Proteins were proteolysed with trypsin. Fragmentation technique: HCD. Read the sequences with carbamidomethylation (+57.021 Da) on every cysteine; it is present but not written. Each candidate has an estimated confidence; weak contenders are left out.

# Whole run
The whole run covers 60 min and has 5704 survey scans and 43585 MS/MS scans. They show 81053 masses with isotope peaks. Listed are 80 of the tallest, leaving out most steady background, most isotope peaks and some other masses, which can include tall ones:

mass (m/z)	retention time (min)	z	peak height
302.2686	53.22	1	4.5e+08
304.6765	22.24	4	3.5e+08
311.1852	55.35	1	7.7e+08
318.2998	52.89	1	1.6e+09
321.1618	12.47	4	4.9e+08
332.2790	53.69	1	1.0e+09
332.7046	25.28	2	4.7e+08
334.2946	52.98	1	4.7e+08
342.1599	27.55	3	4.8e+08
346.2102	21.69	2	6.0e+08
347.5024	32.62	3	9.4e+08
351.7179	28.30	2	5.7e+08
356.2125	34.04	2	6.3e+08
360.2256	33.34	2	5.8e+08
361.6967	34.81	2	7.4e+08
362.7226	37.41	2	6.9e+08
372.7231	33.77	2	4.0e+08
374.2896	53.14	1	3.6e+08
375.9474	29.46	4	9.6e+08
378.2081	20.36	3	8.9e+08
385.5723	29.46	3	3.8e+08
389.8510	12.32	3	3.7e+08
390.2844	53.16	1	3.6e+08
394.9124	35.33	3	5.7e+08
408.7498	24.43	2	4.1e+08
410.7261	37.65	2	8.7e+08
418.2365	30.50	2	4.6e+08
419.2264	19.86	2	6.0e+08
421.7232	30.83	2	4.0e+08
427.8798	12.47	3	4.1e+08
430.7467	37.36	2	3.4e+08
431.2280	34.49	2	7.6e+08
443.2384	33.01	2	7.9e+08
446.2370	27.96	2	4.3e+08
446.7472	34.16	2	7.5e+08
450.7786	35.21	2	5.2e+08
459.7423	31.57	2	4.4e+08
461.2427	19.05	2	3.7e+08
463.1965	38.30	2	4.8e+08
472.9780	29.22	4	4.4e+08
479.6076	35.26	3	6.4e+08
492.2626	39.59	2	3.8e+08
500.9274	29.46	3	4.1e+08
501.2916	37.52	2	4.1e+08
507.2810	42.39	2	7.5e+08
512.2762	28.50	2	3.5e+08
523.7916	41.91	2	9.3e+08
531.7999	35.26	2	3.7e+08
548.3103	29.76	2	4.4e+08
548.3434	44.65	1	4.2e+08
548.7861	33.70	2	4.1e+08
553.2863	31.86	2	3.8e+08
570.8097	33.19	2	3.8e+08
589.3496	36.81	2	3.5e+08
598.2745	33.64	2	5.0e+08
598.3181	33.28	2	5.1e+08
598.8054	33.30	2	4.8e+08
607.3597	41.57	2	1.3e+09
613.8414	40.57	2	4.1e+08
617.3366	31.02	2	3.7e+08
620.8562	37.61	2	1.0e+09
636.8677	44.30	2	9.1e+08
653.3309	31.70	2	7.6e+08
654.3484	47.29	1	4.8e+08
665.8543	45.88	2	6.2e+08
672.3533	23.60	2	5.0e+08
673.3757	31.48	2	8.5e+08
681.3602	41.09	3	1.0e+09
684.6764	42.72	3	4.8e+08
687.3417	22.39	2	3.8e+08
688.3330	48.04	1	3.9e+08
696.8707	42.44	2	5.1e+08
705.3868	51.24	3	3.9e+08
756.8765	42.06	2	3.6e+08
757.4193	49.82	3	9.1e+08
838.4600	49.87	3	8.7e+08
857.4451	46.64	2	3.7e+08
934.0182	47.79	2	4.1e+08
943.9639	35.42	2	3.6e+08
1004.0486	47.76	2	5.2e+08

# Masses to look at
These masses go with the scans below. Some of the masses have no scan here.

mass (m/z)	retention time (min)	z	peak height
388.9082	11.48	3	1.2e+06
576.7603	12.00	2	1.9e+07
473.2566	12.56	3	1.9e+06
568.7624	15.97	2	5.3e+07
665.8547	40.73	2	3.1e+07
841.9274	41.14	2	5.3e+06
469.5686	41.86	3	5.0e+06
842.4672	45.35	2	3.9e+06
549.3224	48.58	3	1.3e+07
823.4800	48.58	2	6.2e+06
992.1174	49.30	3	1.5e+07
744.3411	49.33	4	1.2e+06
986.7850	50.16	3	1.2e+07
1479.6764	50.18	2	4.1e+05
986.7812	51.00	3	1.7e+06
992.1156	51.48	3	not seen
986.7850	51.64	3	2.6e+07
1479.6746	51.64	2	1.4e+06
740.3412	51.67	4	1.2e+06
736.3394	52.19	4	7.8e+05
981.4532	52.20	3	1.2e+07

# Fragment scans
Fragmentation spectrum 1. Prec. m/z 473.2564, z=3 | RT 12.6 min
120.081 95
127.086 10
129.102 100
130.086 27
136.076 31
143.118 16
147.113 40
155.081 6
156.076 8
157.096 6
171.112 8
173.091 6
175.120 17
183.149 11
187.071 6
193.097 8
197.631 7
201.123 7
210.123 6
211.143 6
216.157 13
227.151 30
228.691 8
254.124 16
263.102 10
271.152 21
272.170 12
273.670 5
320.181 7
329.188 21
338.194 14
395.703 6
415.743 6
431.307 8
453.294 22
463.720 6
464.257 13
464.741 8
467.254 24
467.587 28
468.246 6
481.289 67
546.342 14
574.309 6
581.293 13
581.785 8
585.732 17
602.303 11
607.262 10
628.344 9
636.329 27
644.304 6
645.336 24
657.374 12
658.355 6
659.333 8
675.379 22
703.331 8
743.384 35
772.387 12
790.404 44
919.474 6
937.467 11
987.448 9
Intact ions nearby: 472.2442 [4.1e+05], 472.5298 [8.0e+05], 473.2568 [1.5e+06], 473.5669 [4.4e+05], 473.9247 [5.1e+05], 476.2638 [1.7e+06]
Assignments: 147.11 (y1); 431.31 (y3); 216.16 (y3^2); 546.34 (y4); 273.67 (y4^2); 675.38 (y5); 338.19 (y5^2); 790.40 (y6); 395.70 (y6^2); 937.47 (y7); 574.31 (y9^2); 271.15 (b2); 481.29 (b4); 628.34 (b5); 743.38 (b6); 987.45 (b8); 636.33 (b10^2); 129.10 (y1-H2O); 130.09 (y1-NH3); 657.37 (y5-H2O); 658.36 (y5-NH3); 329.19 (y5-H2O^2); 772.39 (y6-H2O); 919.47 (y7-H2O); 254.12 (b2-NH3); 464.26 (b4-NH3); 453.29 (a4); 467.25 (parent-H2O^3); 467.59 (parent-NH3^3); 183.15 (internal PI-CO); 211.14 (internal PI); 263.10 (internal FD); 120.08 (immonium F)
Likeliest peptide: NRPIFDEDRKK
Reliability: 99%

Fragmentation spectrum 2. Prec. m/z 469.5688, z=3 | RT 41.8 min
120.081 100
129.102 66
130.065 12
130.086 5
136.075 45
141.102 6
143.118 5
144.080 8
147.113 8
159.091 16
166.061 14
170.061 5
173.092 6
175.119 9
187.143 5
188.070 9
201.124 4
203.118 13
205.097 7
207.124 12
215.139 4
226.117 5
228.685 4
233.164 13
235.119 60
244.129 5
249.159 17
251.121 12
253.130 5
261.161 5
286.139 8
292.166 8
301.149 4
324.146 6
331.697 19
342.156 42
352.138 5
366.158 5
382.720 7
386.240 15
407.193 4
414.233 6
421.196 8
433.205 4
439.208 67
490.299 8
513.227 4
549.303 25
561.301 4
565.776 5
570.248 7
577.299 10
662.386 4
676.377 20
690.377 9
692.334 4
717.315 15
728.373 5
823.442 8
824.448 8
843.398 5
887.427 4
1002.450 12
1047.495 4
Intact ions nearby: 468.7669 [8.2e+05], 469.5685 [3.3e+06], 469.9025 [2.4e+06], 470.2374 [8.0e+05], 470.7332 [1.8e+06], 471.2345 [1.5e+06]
Assignments: 205.10 (y1); 342.16 (y2); 439.21 (y3); 570.25 (y4); 717.32 (y5); 887.43 (y7); 1002.45 (y8); 565.78 (y9^2); 577.30 (b5); 690.38 (b6); 324.15 (y2-H2O); 421.20 (y3-H2O); 249.16 (a2); 549.30 (a5); 662.39 (a6); 207.12 (internal PH-CO); 233.16 (internal IF-CO); 235.12 (internal PH); 244.13 (internal KD); 261.16 (internal IF); 286.14 (internal DGI); 292.17 (internal YK); 301.15 (internal KDG); 366.16 (internal MPH); 407.19 (internal YKD); 414.23 (internal KDGI); 433.21 (internal DGIF); 513.23 (internal FMPH); 120.08 (immonium F); 136.08 (immonium Y); 159.09 (immonium W)
Likeliest peptide: LYKDGIFMPHW
Reliability: 99%

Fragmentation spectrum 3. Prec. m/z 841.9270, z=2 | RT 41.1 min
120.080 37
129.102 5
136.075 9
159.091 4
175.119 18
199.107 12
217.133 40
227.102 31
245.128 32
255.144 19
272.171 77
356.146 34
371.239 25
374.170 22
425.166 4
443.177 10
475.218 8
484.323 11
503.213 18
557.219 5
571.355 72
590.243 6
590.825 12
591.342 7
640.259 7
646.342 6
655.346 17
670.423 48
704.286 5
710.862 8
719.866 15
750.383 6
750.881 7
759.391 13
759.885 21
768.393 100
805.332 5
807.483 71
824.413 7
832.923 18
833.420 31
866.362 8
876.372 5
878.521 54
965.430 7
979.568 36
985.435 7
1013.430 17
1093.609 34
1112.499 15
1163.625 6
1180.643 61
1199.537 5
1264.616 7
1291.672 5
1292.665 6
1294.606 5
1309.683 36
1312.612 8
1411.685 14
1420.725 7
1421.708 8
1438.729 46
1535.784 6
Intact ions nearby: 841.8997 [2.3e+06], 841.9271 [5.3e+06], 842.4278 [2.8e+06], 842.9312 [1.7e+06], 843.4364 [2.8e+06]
Assignments: 175.12 (y1); 272.17 (y2); 371.24 (y3); 484.32 (y4); 571.36 (y5); 670.42 (y6); 807.48 (y7); 878.52 (y8); 979.57 (y9); 1093.61 (y10); 1180.64 (y11); 590.83 (y11^2); 1309.68 (y12); 655.35 (y12^2); 1438.73 (y13); 719.87 (y13^2); 1535.78 (y14); 768.39 (y14^2); 245.13 (b2); 374.17 (b3); 503.21 (b4); 590.24 (b5); 704.29 (b6); 805.33 (b7); 876.37 (b8); 1013.43 (b9); 1112.50 (b10); 1199.54 (b11); 1312.61 (b12); 1411.69 (b13); 255.14 (y2-NH3); 1163.63 (y11-NH3); 1291.67 (y12-H2O); 1292.67 (y12-NH3); 646.34 (y12-H2O^2); 1420.73 (y13-H2O); 1421.71 (y13-NH3); 710.86 (y13-H2O^2); 759.39 (y14-H2O^2); 759.89 (y14-NH3^2); 1294.61 (b12-H2O); 217.13 (a2); 475.22 (a4); 985.44 (a9); 832.92 (parent-H2O^2); 833.42 (parent-NH3^2); 199.11 (internal PE-CO); 227.10 (internal PE); 356.15 (internal PEE); 443.18 (internal PEES); 557.22 (internal PEESN); 120.08 (immonium F)
Likeliest peptide: FPEESNTAHVSLVPR
Reliability: 99%

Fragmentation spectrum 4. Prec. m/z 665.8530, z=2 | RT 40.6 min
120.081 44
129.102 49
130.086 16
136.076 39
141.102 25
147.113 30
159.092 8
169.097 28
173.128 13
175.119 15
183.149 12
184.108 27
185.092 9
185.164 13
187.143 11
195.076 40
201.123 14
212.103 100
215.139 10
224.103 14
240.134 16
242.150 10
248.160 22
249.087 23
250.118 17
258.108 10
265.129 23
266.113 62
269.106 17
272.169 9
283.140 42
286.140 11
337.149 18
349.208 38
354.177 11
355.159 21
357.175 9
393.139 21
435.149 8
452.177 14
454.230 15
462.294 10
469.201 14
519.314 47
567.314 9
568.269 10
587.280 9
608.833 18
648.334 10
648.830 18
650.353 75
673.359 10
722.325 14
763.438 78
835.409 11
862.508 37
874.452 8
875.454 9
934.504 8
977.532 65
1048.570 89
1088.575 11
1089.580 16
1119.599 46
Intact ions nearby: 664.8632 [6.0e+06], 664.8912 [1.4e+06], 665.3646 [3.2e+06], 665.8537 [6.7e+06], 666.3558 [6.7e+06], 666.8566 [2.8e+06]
Assignments: 147.11 (y1); 248.16 (y2); 349.21 (y3); 462.29 (y4); 519.31 (y5); 650.35 (y6); 763.44 (y7); 862.51 (y8); 977.53 (y9); 1048.57 (y10); 1119.60 (y11); 608.83 (y12^2); 212.10 (b2); 283.14 (b3); 354.18 (b4); 469.20 (b5); 568.27 (b6); 129.10 (y1-H2O); 130.09 (y1-NH3); 195.08 (b2-NH3); 265.13 (b3-H2O); 266.11 (b3-NH3); 337.15 (b4-NH3); 452.18 (b5-NH3); 184.11 (a2); 141.10 (internal PA-CO); 169.10 (internal PA); 187.14 (internal LT-CO); 215.14 (internal LT); 240.13 (internal PAA); 258.11 (internal AAD); 286.14 (internal ADV); 355.16 (internal PAAD); 357.18 (internal AADV); 454.23 (internal PAADV); 567.31 (internal PAADVI)
Likeliest peptide: NPAADVIMGLTTK
Reliability: 75%
Next best: another sequence or form (confidence 25%)

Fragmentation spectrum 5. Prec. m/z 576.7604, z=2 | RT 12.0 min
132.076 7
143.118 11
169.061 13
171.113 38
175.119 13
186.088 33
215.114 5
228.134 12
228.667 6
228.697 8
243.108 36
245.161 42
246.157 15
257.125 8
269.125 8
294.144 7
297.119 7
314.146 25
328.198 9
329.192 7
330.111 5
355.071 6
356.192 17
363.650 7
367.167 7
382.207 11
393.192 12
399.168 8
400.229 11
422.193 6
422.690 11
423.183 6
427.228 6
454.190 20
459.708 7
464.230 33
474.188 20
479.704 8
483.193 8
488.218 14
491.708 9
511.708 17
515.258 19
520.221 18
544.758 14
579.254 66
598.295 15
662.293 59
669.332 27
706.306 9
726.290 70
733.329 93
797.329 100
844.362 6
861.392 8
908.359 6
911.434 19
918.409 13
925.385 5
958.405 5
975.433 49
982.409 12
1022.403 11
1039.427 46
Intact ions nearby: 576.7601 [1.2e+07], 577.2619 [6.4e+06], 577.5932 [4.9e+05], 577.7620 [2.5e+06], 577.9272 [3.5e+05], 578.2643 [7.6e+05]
Assignments: 175.12 (y1); 246.16 (y2); 393.19 (y3); 464.23 (y4); 579.25 (y5); 726.29 (y6); 363.65 (y6^2); 797.33 (y7); 399.17 (y7^2); 925.39 (y8); 982.41 (y9); 491.71 (y9^2); 1039.43 (y10); 520.22 (y10^2); 171.11 (b2); 228.13 (b3); 356.19 (b4); 427.23 (b5); 329.19 (y3-CH4SO); 400.23 (y4-CH4SO); 515.26 (y5-CH4SO); 662.29 (y6-CH4SO); 733.33 (y7-CH4SO); 367.17 (y7-CH4SO^2); 861.39 (y8-CH4SO); 908.36 (y8-NH3); 454.19 (y8-H2O^2); 918.41 (y9-CH4SO); 459.71 (y9-CH4SO^2); 483.19 (y9-NH3^2); 975.43 (y10-CH4SO); 1022.40 (y10-NH3); 488.22 (y10-CH4SO^2); 511.71 (y10-NH3^2); 143.12 (a2); 328.20 (a4); 544.76 (parent-CH4SO^2); 186.09 (internal GQ); 243.11 (internal GGQ); 257.13 (internal GQA); 314.15 (internal GGQA)
Likeliest peptide: IGGQAM[+15.9949]DAM[+15.9949]AR
Reliability: 99%

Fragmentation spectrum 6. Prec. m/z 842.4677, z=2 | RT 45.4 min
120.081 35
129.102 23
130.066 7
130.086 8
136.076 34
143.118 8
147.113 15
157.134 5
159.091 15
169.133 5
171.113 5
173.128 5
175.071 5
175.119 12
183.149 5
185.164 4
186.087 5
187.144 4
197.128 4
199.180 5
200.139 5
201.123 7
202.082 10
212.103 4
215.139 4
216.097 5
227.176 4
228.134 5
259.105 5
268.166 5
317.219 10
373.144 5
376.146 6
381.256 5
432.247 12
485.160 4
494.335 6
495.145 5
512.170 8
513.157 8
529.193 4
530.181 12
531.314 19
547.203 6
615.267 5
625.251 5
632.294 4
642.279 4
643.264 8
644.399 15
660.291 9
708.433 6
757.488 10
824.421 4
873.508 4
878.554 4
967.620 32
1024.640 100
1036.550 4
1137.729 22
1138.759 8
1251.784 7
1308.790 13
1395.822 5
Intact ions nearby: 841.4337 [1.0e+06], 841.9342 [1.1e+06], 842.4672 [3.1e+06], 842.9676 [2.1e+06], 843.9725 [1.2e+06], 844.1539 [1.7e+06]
Assignments: 147.11 (y1); 317.22 (y3); 432.25 (y4); 531.31 (y5); 644.40 (y6); 757.49 (y7); 967.62 (y9); 1024.64 (y10); 1137.73 (y11); 1308.79 (y13); 1395.82 (y14); 175.07 (b2); 376.15 (b4); 660.29 (b7); 129.10 (y1-H2O); 130.09 (y1-NH3); 530.18 (b6-NH3); 642.28 (b7-H2O); 643.26 (b7-NH3); 143.12 (internal IG-CO); 171.11 (internal IG); 199.18 (internal LL-CO); 200.14 (internal NI-CO); 202.08 (internal SN); 227.18 (internal LL); 228.13 (internal NI); 259.11 (internal NSG); 268.17 (internal IGP); 373.14 (internal NSGN)
Likeliest peptide: SSNSGNIGPLLIVDGLK
Reliability: 99%

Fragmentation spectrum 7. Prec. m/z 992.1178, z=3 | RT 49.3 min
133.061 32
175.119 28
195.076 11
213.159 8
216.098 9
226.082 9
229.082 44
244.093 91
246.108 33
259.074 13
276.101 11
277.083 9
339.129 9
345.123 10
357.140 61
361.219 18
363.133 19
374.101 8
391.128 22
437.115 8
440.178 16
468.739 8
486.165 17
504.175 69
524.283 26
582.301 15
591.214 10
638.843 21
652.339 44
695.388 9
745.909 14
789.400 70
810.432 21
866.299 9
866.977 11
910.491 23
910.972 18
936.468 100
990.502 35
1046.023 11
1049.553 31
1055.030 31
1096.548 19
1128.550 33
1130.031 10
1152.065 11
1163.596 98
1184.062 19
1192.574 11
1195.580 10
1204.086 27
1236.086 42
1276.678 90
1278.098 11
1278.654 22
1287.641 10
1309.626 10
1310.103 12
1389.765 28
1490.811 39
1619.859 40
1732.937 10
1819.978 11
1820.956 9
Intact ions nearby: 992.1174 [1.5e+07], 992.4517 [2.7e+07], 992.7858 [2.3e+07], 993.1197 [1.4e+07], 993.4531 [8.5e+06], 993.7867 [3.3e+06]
Assignments: 175.12 (y1); 361.22 (y3); 524.28 (y4); 652.34 (y5); 789.40 (y6); 936.47 (y7); 468.74 (y7^2); 1049.55 (y8); 1163.60 (y9); 582.30 (y9^2); 1276.68 (y10); 638.84 (y10^2); 1389.77 (y11); 695.39 (y11^2); 1490.81 (y12); 745.91 (y12^2); 1619.86 (y13); 810.43 (y13^2); 1732.94 (y14); 866.98 (y14^2); 1819.98 (y15); 910.49 (y15^2); 990.50 (y16^2); 1055.03 (y17^2); 1128.55 (y18^2); 1192.57 (y19^2); 1236.09 (y20^2); 229.08 (b2); 357.14 (b3); 504.18 (b4); 591.21 (b5); 866.30 (b7); 1046.02 (y17-H2O^2); 1096.55 (y18-CH4SO^2); 1184.06 (y19-NH3^2); 1204.09 (y20-CH4SO^2); 339.13 (b3-H2O); 440.18 (b4-CH4SO); 486.17 (b4-H2O); 216.10 (internal SQ); 244.09 (internal DQ); 259.07 (internal M[+15.9949]E-H2O); 276.10 (internal QM[+15.9949]); 277.08 (internal M[+15.9949]E); 345.12 (internal QM[+15.9949]S-H2O); 363.13 (internal QM[+15.9949]S); 391.13 (internal DQM[+15.9949]); 437.12 (internal M[+15.9949]EC)
Likeliest peptide: [+42.0106]-ADQM[+15.9949]SQM[+15.9949]ECSIETIINIFHQYSVR
Reliability: 99%

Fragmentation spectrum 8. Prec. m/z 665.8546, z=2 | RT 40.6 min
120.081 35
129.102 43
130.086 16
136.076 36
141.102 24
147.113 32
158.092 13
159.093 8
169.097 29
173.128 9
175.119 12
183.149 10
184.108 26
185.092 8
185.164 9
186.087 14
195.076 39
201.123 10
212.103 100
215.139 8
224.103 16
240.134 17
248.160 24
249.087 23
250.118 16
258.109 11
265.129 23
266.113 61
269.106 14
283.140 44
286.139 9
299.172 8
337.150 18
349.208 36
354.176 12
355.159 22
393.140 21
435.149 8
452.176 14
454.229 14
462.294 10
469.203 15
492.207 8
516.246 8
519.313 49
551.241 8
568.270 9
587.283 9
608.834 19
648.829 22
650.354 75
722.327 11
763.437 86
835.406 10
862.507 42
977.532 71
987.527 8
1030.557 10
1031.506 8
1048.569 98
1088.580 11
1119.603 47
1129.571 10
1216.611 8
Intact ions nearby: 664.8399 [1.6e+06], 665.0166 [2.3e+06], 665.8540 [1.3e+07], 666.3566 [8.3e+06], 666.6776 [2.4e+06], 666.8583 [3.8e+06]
Assignments: 147.11 (y1); 248.16 (y2); 349.21 (y3); 462.29 (y4); 519.31 (y5); 650.35 (y6); 763.44 (y7); 862.51 (y8); 977.53 (y9); 1048.57 (y10); 1119.60 (y11); 608.83 (y12^2); 212.10 (b2); 283.14 (b3); 354.18 (b4); 469.20 (b5); 568.27 (b6); 129.10 (y1-H2O); 130.09 (y1-NH3); 1030.56 (y10-H2O); 195.08 (b2-NH3); 265.13 (b3-H2O); 266.11 (b3-NH3); 337.15 (b4-NH3); 452.18 (b5-NH3); 551.24 (b6-NH3); 184.11 (a2); 141.10 (internal PA-CO); 169.10 (internal PA); 215.14 (internal LT); 240.13 (internal PAA); 258.11 (internal AAD); 286.14 (internal ADV); 355.16 (internal PAAD); 454.23 (internal PAADV)
Likeliest peptide: NPAADVIMGLTTK
Reliability: 75%
Next best: another sequence or form (confidence 25%)

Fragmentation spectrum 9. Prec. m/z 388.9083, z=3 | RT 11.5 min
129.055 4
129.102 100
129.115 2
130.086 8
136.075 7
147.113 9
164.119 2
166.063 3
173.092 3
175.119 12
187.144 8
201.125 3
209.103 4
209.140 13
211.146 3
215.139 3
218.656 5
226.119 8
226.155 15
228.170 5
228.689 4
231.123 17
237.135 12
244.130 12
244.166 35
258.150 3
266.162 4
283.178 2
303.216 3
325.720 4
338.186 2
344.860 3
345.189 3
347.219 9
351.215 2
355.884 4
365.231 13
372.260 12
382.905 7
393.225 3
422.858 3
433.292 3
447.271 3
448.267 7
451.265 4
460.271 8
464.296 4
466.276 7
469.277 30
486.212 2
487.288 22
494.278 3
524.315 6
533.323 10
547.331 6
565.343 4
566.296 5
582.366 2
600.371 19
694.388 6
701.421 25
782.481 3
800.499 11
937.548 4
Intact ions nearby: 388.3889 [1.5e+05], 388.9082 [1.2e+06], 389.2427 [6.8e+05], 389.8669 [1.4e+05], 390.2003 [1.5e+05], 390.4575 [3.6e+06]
Assignments: 147.11 (y1); 244.17 (y2); 372.26 (y3); 487.29 (y4); 600.37 (y5); 701.42 (y6); 351.22 (y6^2); 937.55 (y8); 469.28 (y8^2); 533.32 (y9^2); 355.88 (y9^3); 228.17 (b2); 365.23 (b3); 464.30 (b4); 565.34 (b5); 283.18 (b5^2); 129.10 (y1-H2O); 130.09 (y1-NH3); 226.16 (y2-H2O); 582.37 (y5-H2O); 782.48 (y7-H2O); 460.27 (y8-H2O^2); 524.32 (y9-H2O^2); 211.15 (b2-NH3); 347.22 (b3-H2O); 447.27 (b4-NH3); 547.33 (b5-H2O); 382.91 (parent-H2O^3); 187.14 (internal TL-CO); 201.13 (internal VT); 209.14 (internal HV-CO); 215.14 (internal TL); 237.14 (internal HV); 244.13 (internal DK); 266.16 (internal KH); 451.27 (internal HVTL); 466.28 (internal KHVT)
Likeliest peptide: VKHVTLDKPK
Reliability: 99%

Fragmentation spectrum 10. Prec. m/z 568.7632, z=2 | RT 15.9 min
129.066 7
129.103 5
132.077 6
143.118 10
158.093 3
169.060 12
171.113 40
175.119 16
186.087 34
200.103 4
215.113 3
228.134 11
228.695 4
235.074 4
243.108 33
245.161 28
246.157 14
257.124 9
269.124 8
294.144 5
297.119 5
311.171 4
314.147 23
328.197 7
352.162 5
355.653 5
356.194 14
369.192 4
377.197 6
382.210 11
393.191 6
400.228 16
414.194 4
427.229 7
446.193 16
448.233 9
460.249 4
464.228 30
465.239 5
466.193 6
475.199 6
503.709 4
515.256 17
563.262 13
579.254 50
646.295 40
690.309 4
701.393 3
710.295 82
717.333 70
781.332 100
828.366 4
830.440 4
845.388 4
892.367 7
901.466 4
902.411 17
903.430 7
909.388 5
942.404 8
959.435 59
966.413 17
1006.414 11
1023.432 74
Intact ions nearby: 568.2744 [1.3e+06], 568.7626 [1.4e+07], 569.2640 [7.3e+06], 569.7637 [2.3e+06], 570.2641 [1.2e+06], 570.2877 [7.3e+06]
Compared with scan 5, this peptide measures about 15.99 Da lighter. The peaks in common include scan 5's b3, b4, b5, y1, y2, y3, y4 and y5. Moved by the same mass, divided by the ion's charge: scan 5's y6 to 710.30, y6^2 to 355.65, y7 to 781.33, y8 to 909.39, y9 to 966.41.
Assignments: 175.12 (y1); 246.16 (y2); 393.19 (y3); 464.23 (y4); 579.25 (y5); 710.30 (y6); 355.65 (y6^2); 781.33 (y7); 909.39 (y8); 966.41 (y9); 1023.43 (y10); 171.11 (b2); 228.13 (b3); 356.19 (b4); 427.23 (b5); 158.09 (y1-NH3); 400.23 (y4-CH4SO); 515.26 (y5-CH4SO); 646.30 (y6-CH4SO); 717.33 (y7-CH4SO); 845.39 (y8-CH4SO); 892.37 (y8-NH3); 446.19 (y8-H2O^2); 902.41 (y9-CH4SO); 475.20 (y9-NH3^2); 959.44 (y10-CH4SO); 1006.41 (y10-NH3); 503.71 (y10-NH3^2); 143.12 (a2); 328.20 (a4); 186.09 (internal GQ); 200.10 (internal QA); 243.11 (internal GGQ); 257.12 (internal GQA); 314.15 (internal GGQA)
Likeliest peptide: IGGQAMDAM[+15.9949]AR
Reliability: 75%
Next best: IGGQAM[+15.9949]DAMAR (confidence 25%)

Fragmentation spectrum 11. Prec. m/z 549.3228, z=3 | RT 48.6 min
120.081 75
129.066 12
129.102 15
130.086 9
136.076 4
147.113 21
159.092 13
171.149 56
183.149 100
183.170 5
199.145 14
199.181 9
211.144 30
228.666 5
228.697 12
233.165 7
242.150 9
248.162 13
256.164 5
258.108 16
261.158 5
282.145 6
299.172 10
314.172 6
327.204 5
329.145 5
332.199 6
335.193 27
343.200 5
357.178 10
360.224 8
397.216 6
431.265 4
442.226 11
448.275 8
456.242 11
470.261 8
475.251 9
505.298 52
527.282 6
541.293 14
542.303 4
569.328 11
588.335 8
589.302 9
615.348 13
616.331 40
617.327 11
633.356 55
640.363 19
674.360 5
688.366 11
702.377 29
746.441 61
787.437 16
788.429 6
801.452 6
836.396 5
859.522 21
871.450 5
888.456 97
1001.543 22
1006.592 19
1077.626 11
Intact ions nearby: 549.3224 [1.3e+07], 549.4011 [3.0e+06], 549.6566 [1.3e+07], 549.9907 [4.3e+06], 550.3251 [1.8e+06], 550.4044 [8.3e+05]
Assignments: 147.11 (y1); 248.16 (y2); 335.19 (y3); 448.28 (y4); 505.30 (y5); 633.36 (y6); 746.44 (y7); 859.52 (y8); 1006.59 (y9); 1077.63 (y10); 199.15 (b2); 256.16 (b3); 327.20 (b4); 456.24 (b5); 569.33 (b6); 640.36 (b7); 787.44 (b8); 129.10 (y1-H2O); 130.09 (y1-NH3); 159.09 (y3-H2O^2); 615.35 (y6-H2O); 616.33 (y6-NH3); 171.15 (a2); 129.07 (internal GA); 233.17 (internal FL-CO); 242.15 (internal IQ); 258.11 (internal GAE); 261.16 (internal FL); 299.17 (internal IQG); 314.17 (internal AEI); 332.20 (internal IAF); 357.18 (internal VGAE); 120.08 (immonium F)
Likeliest peptide: VVGAEIAFLIQGLSTK
Reliability: 99%

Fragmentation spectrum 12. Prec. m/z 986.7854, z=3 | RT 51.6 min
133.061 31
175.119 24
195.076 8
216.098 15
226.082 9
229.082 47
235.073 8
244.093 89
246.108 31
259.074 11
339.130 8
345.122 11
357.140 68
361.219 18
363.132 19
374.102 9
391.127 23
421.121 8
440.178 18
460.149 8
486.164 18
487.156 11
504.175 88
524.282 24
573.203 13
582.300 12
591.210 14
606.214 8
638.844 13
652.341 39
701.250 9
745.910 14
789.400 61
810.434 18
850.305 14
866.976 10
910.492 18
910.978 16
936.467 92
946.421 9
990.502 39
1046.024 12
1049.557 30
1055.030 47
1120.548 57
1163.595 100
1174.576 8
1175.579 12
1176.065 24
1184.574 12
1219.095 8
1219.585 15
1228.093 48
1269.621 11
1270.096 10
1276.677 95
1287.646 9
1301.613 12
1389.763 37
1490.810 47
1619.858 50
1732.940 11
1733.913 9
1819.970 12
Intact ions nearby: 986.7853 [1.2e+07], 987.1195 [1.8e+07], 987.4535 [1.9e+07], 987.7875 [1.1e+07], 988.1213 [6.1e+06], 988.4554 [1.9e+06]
Relative to scan 7, the neutral mass is about 16.00 Da lighter. Recurring here: scan 7's y13, y13^2, y14, y14^2, y15, y15^2, y16^2 and y17^2. Shifted by that mass, divided by the ion's charge: scan 7's b7 to 850.31, y18^2 to 1120.55, y19^2 to 1184.57, y20^2 to 1228.09.
Assignments: 175.12 (y1); 361.22 (y3); 524.28 (y4); 652.34 (y5); 789.40 (y6); 936.47 (y7); 1049.56 (y8); 1163.60 (y9); 582.30 (y9^2); 1276.68 (y10); 638.84 (y10^2); 1389.76 (y11); 1490.81 (y12); 745.91 (y12^2); 1619.86 (y13); 810.43 (y13^2); 1732.94 (y14); 866.98 (y14^2); 1819.97 (y15); 910.49 (y15^2); 990.50 (y16^2); 1055.03 (y17^2); 1120.55 (y18^2); 1184.57 (y19^2); 1228.09 (y20^2); 1301.61 (y21^2); 229.08 (b2); 357.14 (b3); 504.18 (b4); 591.21 (b5); 850.31 (b7); 1046.02 (y17-H2O^2); 1175.58 (y19-H2O^2); 1176.07 (y19-NH3^2); 1219.10 (y20-H2O^2); 1219.59 (y20-NH3^2); 339.13 (b3-H2O); 440.18 (b4-CH4SO); 486.16 (b4-H2O); 573.20 (b5-H2O); 701.25 (b6-H2O); 216.10 (internal SQ); 235.07 (internal M[+15.9949]S); 244.09 (internal DQ); 345.12 (internal QM[+15.9949]S-H2O); 363.13 (internal QM[+15.9949]S); 391.13 (internal DQM[+15.9949]); 421.12 (internal MEC)
Likeliest peptide: [+42.0106]-ADQM[+15.9949]SQMECSIETIINIFHQYSVR
Reliability: 99%

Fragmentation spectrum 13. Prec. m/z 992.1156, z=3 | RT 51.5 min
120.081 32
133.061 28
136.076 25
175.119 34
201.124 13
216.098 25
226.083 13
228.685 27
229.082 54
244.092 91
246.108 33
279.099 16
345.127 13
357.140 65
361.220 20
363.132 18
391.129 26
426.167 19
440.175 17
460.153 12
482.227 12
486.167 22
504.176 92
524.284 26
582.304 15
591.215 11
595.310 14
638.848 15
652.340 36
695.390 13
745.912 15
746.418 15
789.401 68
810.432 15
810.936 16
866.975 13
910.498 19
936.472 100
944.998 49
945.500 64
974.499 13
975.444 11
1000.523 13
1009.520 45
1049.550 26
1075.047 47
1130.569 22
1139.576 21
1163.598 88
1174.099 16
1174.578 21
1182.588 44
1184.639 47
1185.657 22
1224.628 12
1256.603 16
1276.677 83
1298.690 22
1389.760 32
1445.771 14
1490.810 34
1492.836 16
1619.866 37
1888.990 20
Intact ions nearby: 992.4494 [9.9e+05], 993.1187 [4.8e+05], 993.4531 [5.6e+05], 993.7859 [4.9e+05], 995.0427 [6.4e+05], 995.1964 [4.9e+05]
The same precursor as scan 7, but 2 min later. Recurring here: scan 7's y11, y11^2, y12, y12^2, y13, y13^2, y14^2 and y15^2.
Assignments: 175.12 (y1); 361.22 (y3); 524.28 (y4); 652.34 (y5); 789.40 (y6); 936.47 (y7); 1049.55 (y8); 1163.60 (y9); 582.30 (y9^2); 1276.68 (y10); 638.85 (y10^2); 1389.76 (y11); 695.39 (y11^2); 1490.81 (y12); 745.91 (y12^2); 1619.87 (y13); 810.43 (y13^2); 866.98 (y14^2); 910.50 (y15^2); 229.08 (b2); 357.14 (b3); 504.18 (b4); 591.22 (b5); 440.18 (b4-CH4SO); 486.17 (b4-H2O); 201.12 (internal SI); 216.10 (internal SQ); 244.09 (internal DQ); 363.13 (internal QM[+15.9949]S); 391.13 (internal DQM[+15.9949]); 120.08 (immonium F); 136.08 (immonium Y); 746.42 (y12^2 M+1); 810.94 (y13^2 M+1)
Likeliest peptide: [+42.0106]-ADQM[+15.9949]SQM[+15.9949]ECSIETIINIFHQYSVR
Reliability: 99%

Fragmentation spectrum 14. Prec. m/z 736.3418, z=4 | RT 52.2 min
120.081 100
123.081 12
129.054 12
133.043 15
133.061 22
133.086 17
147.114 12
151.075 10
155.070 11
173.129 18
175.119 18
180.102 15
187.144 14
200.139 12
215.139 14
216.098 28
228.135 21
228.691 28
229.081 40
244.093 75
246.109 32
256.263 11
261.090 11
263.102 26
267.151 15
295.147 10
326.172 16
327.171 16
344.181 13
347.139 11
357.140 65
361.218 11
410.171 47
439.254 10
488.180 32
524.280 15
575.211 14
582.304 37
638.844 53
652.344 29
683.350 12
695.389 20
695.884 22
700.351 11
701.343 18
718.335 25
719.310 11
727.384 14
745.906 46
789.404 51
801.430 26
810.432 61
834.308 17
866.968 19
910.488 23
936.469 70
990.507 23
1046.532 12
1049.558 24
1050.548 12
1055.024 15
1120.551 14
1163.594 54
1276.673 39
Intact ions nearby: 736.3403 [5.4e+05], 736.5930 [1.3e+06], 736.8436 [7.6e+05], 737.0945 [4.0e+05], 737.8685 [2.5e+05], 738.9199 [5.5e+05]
Compared with scan 12, this peptide measures about 16.00 Da lighter. The peaks in common include that scan's y10^2, y12^2, y13^2, y14^2, y15^2, y16^2, y17^2 and y18^2. Moved by the same mass: scan 12's b4 to 488.18, b5 to 575.21, b7 to 834.31.
Assignments: 175.12 (y1); 361.22 (y3); 524.28 (y4); 652.34 (y5); 789.40 (y6); 936.47 (y7); 1049.56 (y8); 1163.59 (y9); 582.30 (y9^2); 1276.67 (y10); 638.84 (y10^2); 695.39 (y11^2); 745.91 (y12^2); 810.43 (y13^2); 866.97 (y14^2); 910.49 (y15^2); 990.51 (y16^2); 1055.02 (y17^2); 1120.55 (y18^2); 229.08 (b2); 357.14 (b3); 488.18 (b4); 575.21 (b5); 834.31 (b7); 801.43 (y13-H2O^2); 1046.53 (y17-NH3^2); 187.14 (internal TI-CO); 200.14 (internal IN-CO); 215.14 (internal TI); 216.10 (internal SQ); 228.14 (internal IN); 244.09 (internal DQ); 261.09 (internal ME); 326.17 (internal IET-H2O); 344.18 (internal IET); 347.14 (internal QMS); 120.08 (immonium F); 133.04 (immonium C(cam))
Likeliest peptide: [+42.0106]-ADQMSQMECSIETIINIFHQYSVR
Reliability: 99%

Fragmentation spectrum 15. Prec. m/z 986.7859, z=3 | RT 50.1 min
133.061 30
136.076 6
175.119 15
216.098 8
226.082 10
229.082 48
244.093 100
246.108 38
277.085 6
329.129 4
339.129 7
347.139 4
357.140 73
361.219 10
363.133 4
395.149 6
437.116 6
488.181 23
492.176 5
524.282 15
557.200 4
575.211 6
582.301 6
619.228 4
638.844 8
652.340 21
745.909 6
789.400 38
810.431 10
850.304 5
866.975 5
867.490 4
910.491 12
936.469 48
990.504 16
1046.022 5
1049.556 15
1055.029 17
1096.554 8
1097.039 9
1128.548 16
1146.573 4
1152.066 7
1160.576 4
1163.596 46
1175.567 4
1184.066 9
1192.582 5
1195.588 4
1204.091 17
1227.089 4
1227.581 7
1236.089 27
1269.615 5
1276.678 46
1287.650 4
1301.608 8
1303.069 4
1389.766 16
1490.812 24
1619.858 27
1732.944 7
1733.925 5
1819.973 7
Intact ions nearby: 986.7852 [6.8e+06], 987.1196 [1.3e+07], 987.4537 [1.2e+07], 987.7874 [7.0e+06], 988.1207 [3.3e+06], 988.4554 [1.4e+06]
Same precursor as scan 12. A modification may sit on another residue here, which would move the fragments between the two sites. Recurring here: scan 12's y13^2, y14, y14^2, y15, y15^2, y16^2, y17^2 and y21^2.
Assignments: 175.12 (y1); 361.22 (y3); 524.28 (y4); 652.34 (y5); 789.40 (y6); 936.47 (y7); 1049.56 (y8); 1163.60 (y9); 582.30 (y9^2); 1276.68 (y10); 638.84 (y10^2); 1389.77 (y11); 1490.81 (y12); 745.91 (y12^2); 1619.86 (y13); 810.43 (y13^2); 1732.94 (y14); 866.98 (y14^2); 1819.97 (y15); 910.49 (y15^2); 990.50 (y16^2); 1055.03 (y17^2); 1128.55 (y18^2); 1192.58 (y19^2); 1236.09 (y20^2); 1301.61 (y21^2); 229.08 (b2); 357.14 (b3); 488.18 (b4); 575.21 (b5); 850.30 (b7); 1146.57 (y9-NH3); 1046.02 (y17-H2O^2); 1160.58 (y19-CH4SO^2); 1184.07 (y19-NH3^2); 1204.09 (y20-CH4SO^2); 1227.09 (y20-H2O^2); 1227.58 (y20-NH3^2); 1269.62 (y21-CH4SO^2); 339.13 (b3-H2O); 557.20 (b5-H2O); 216.10 (internal SQ); 244.09 (internal DQ); 277.09 (internal M[+15.9949]E); 329.13 (internal QMS-H2O); 347.14 (internal QMS); 363.13 (internal SQM[+15.9949]); 437.12 (internal M[+15.9949]EC); 492.18 (internal SQM[+15.9949]E); 136.08 (immonium Y)
Likeliest peptide: [+42.0106]-ADQMSQM[+15.9949]ECSIETIINIFHQYSVR
Reliability: 99%

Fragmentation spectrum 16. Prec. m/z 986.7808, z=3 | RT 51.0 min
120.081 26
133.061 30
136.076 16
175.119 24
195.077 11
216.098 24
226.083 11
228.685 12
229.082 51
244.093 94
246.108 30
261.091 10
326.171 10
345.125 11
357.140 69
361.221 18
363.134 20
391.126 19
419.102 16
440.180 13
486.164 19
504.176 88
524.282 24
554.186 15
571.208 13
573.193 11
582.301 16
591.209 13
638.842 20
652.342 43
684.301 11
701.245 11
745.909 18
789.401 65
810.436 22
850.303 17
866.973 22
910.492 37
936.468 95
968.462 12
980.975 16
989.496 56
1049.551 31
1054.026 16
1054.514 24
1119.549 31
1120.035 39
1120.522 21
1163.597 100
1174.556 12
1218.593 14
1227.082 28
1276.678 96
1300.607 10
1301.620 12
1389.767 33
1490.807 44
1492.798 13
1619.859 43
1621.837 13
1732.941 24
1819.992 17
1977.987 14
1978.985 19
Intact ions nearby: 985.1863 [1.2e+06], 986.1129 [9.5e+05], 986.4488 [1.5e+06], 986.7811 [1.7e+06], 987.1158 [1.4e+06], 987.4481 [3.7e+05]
Same precursor as scan 12. The peaks in common include scan 12's y12, y12^2, y13, y13^2, y14, y14^2, y15^2 and y21^2.
Assignments: 175.12 (y1); 361.22 (y3); 524.28 (y4); 652.34 (y5); 789.40 (y6); 936.47 (y7); 1049.55 (y8); 1163.60 (y9); 582.30 (y9^2); 1276.68 (y10); 638.84 (y10^2); 1389.77 (y11); 1490.81 (y12); 745.91 (y12^2); 1619.86 (y13); 810.44 (y13^2); 1732.94 (y14); 866.97 (y14^2); 910.49 (y15^2); 1301.62 (y21^2); 229.08 (b2); 357.14 (b3); 504.18 (b4); 591.21 (b5); 850.30 (b7); 440.18 (b4-CH4SO); 486.16 (b4-H2O); 573.19 (b5-H2O); 216.10 (internal SQ); 244.09 (internal DQ); 261.09 (internal ME); 345.13 (internal QM[+15.9949]S-H2O); 363.13 (internal QM[+15.9949]S); 391.13 (internal DQM[+15.9949]); 120.08 (immonium F); 136.08 (immonium Y)
Likeliest peptide: [+42.0106]-ADQM[+15.9949]SQMECSIETIINIFHQYSVR
Reliability: 99%

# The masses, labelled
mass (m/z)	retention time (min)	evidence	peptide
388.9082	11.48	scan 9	VKHVTLDKPK
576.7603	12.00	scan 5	IGGQAM[+15.9949]DAM[+15.9949]AR
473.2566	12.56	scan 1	NRPIFDEDRKK
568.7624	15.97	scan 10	IGGQAMDAM[+15.9949]AR (site uncertain)
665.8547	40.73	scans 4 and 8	NPAADVIMGLTTK (uncertain)
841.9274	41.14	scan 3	FPEESNTAHVSLVPR
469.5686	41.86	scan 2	LYKDGIFMPHW
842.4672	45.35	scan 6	SSNSGNIGPLLIVDGLK
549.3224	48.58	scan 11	VVGAEIAFLIQGLSTK
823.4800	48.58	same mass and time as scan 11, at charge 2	VVGAEIAFLIQGLSTK
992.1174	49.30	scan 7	[+42.0106]-ADQM[+15.9949]SQM[+15.9949]ECSIETIINIFHQYSVR
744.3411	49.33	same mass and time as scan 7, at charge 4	[+42.0106]-ADQM[+15.9949]SQM[+15.9949]ECSIETIINIFHQYSVR
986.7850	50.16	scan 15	[+42.0106]-ADQMSQM[+15.9949]ECSIETIINIFHQYSVR
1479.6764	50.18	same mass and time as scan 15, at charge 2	[+42.0106]-ADQMSQM[+15.9949]ECSIETIINIFHQYSVR
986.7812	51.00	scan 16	[+42.0106]-ADQM[+15.9949]SQMECSIETIINIFHQYSVR
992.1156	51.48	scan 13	[+42.0106]-ADQM[+15.9949]SQM[+15.9949]ECSIETIINIFHQYSVR
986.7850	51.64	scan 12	[+42.0106]-ADQM[+15.9949]SQMECSIETIINIFHQYSVR
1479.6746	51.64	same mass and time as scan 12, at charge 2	[+42.0106]-ADQM[+15.9949]SQMECSIETIINIFHQYSVR
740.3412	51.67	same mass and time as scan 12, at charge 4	[+42.0106]-ADQM[+15.9949]SQMECSIETIINIFHQYSVR
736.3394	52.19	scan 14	[+42.0106]-ADQMSQMECSIETIINIFHQYSVR
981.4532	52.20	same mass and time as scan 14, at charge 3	[+42.0106]-ADQMSQMECSIETIINIFHQYSVR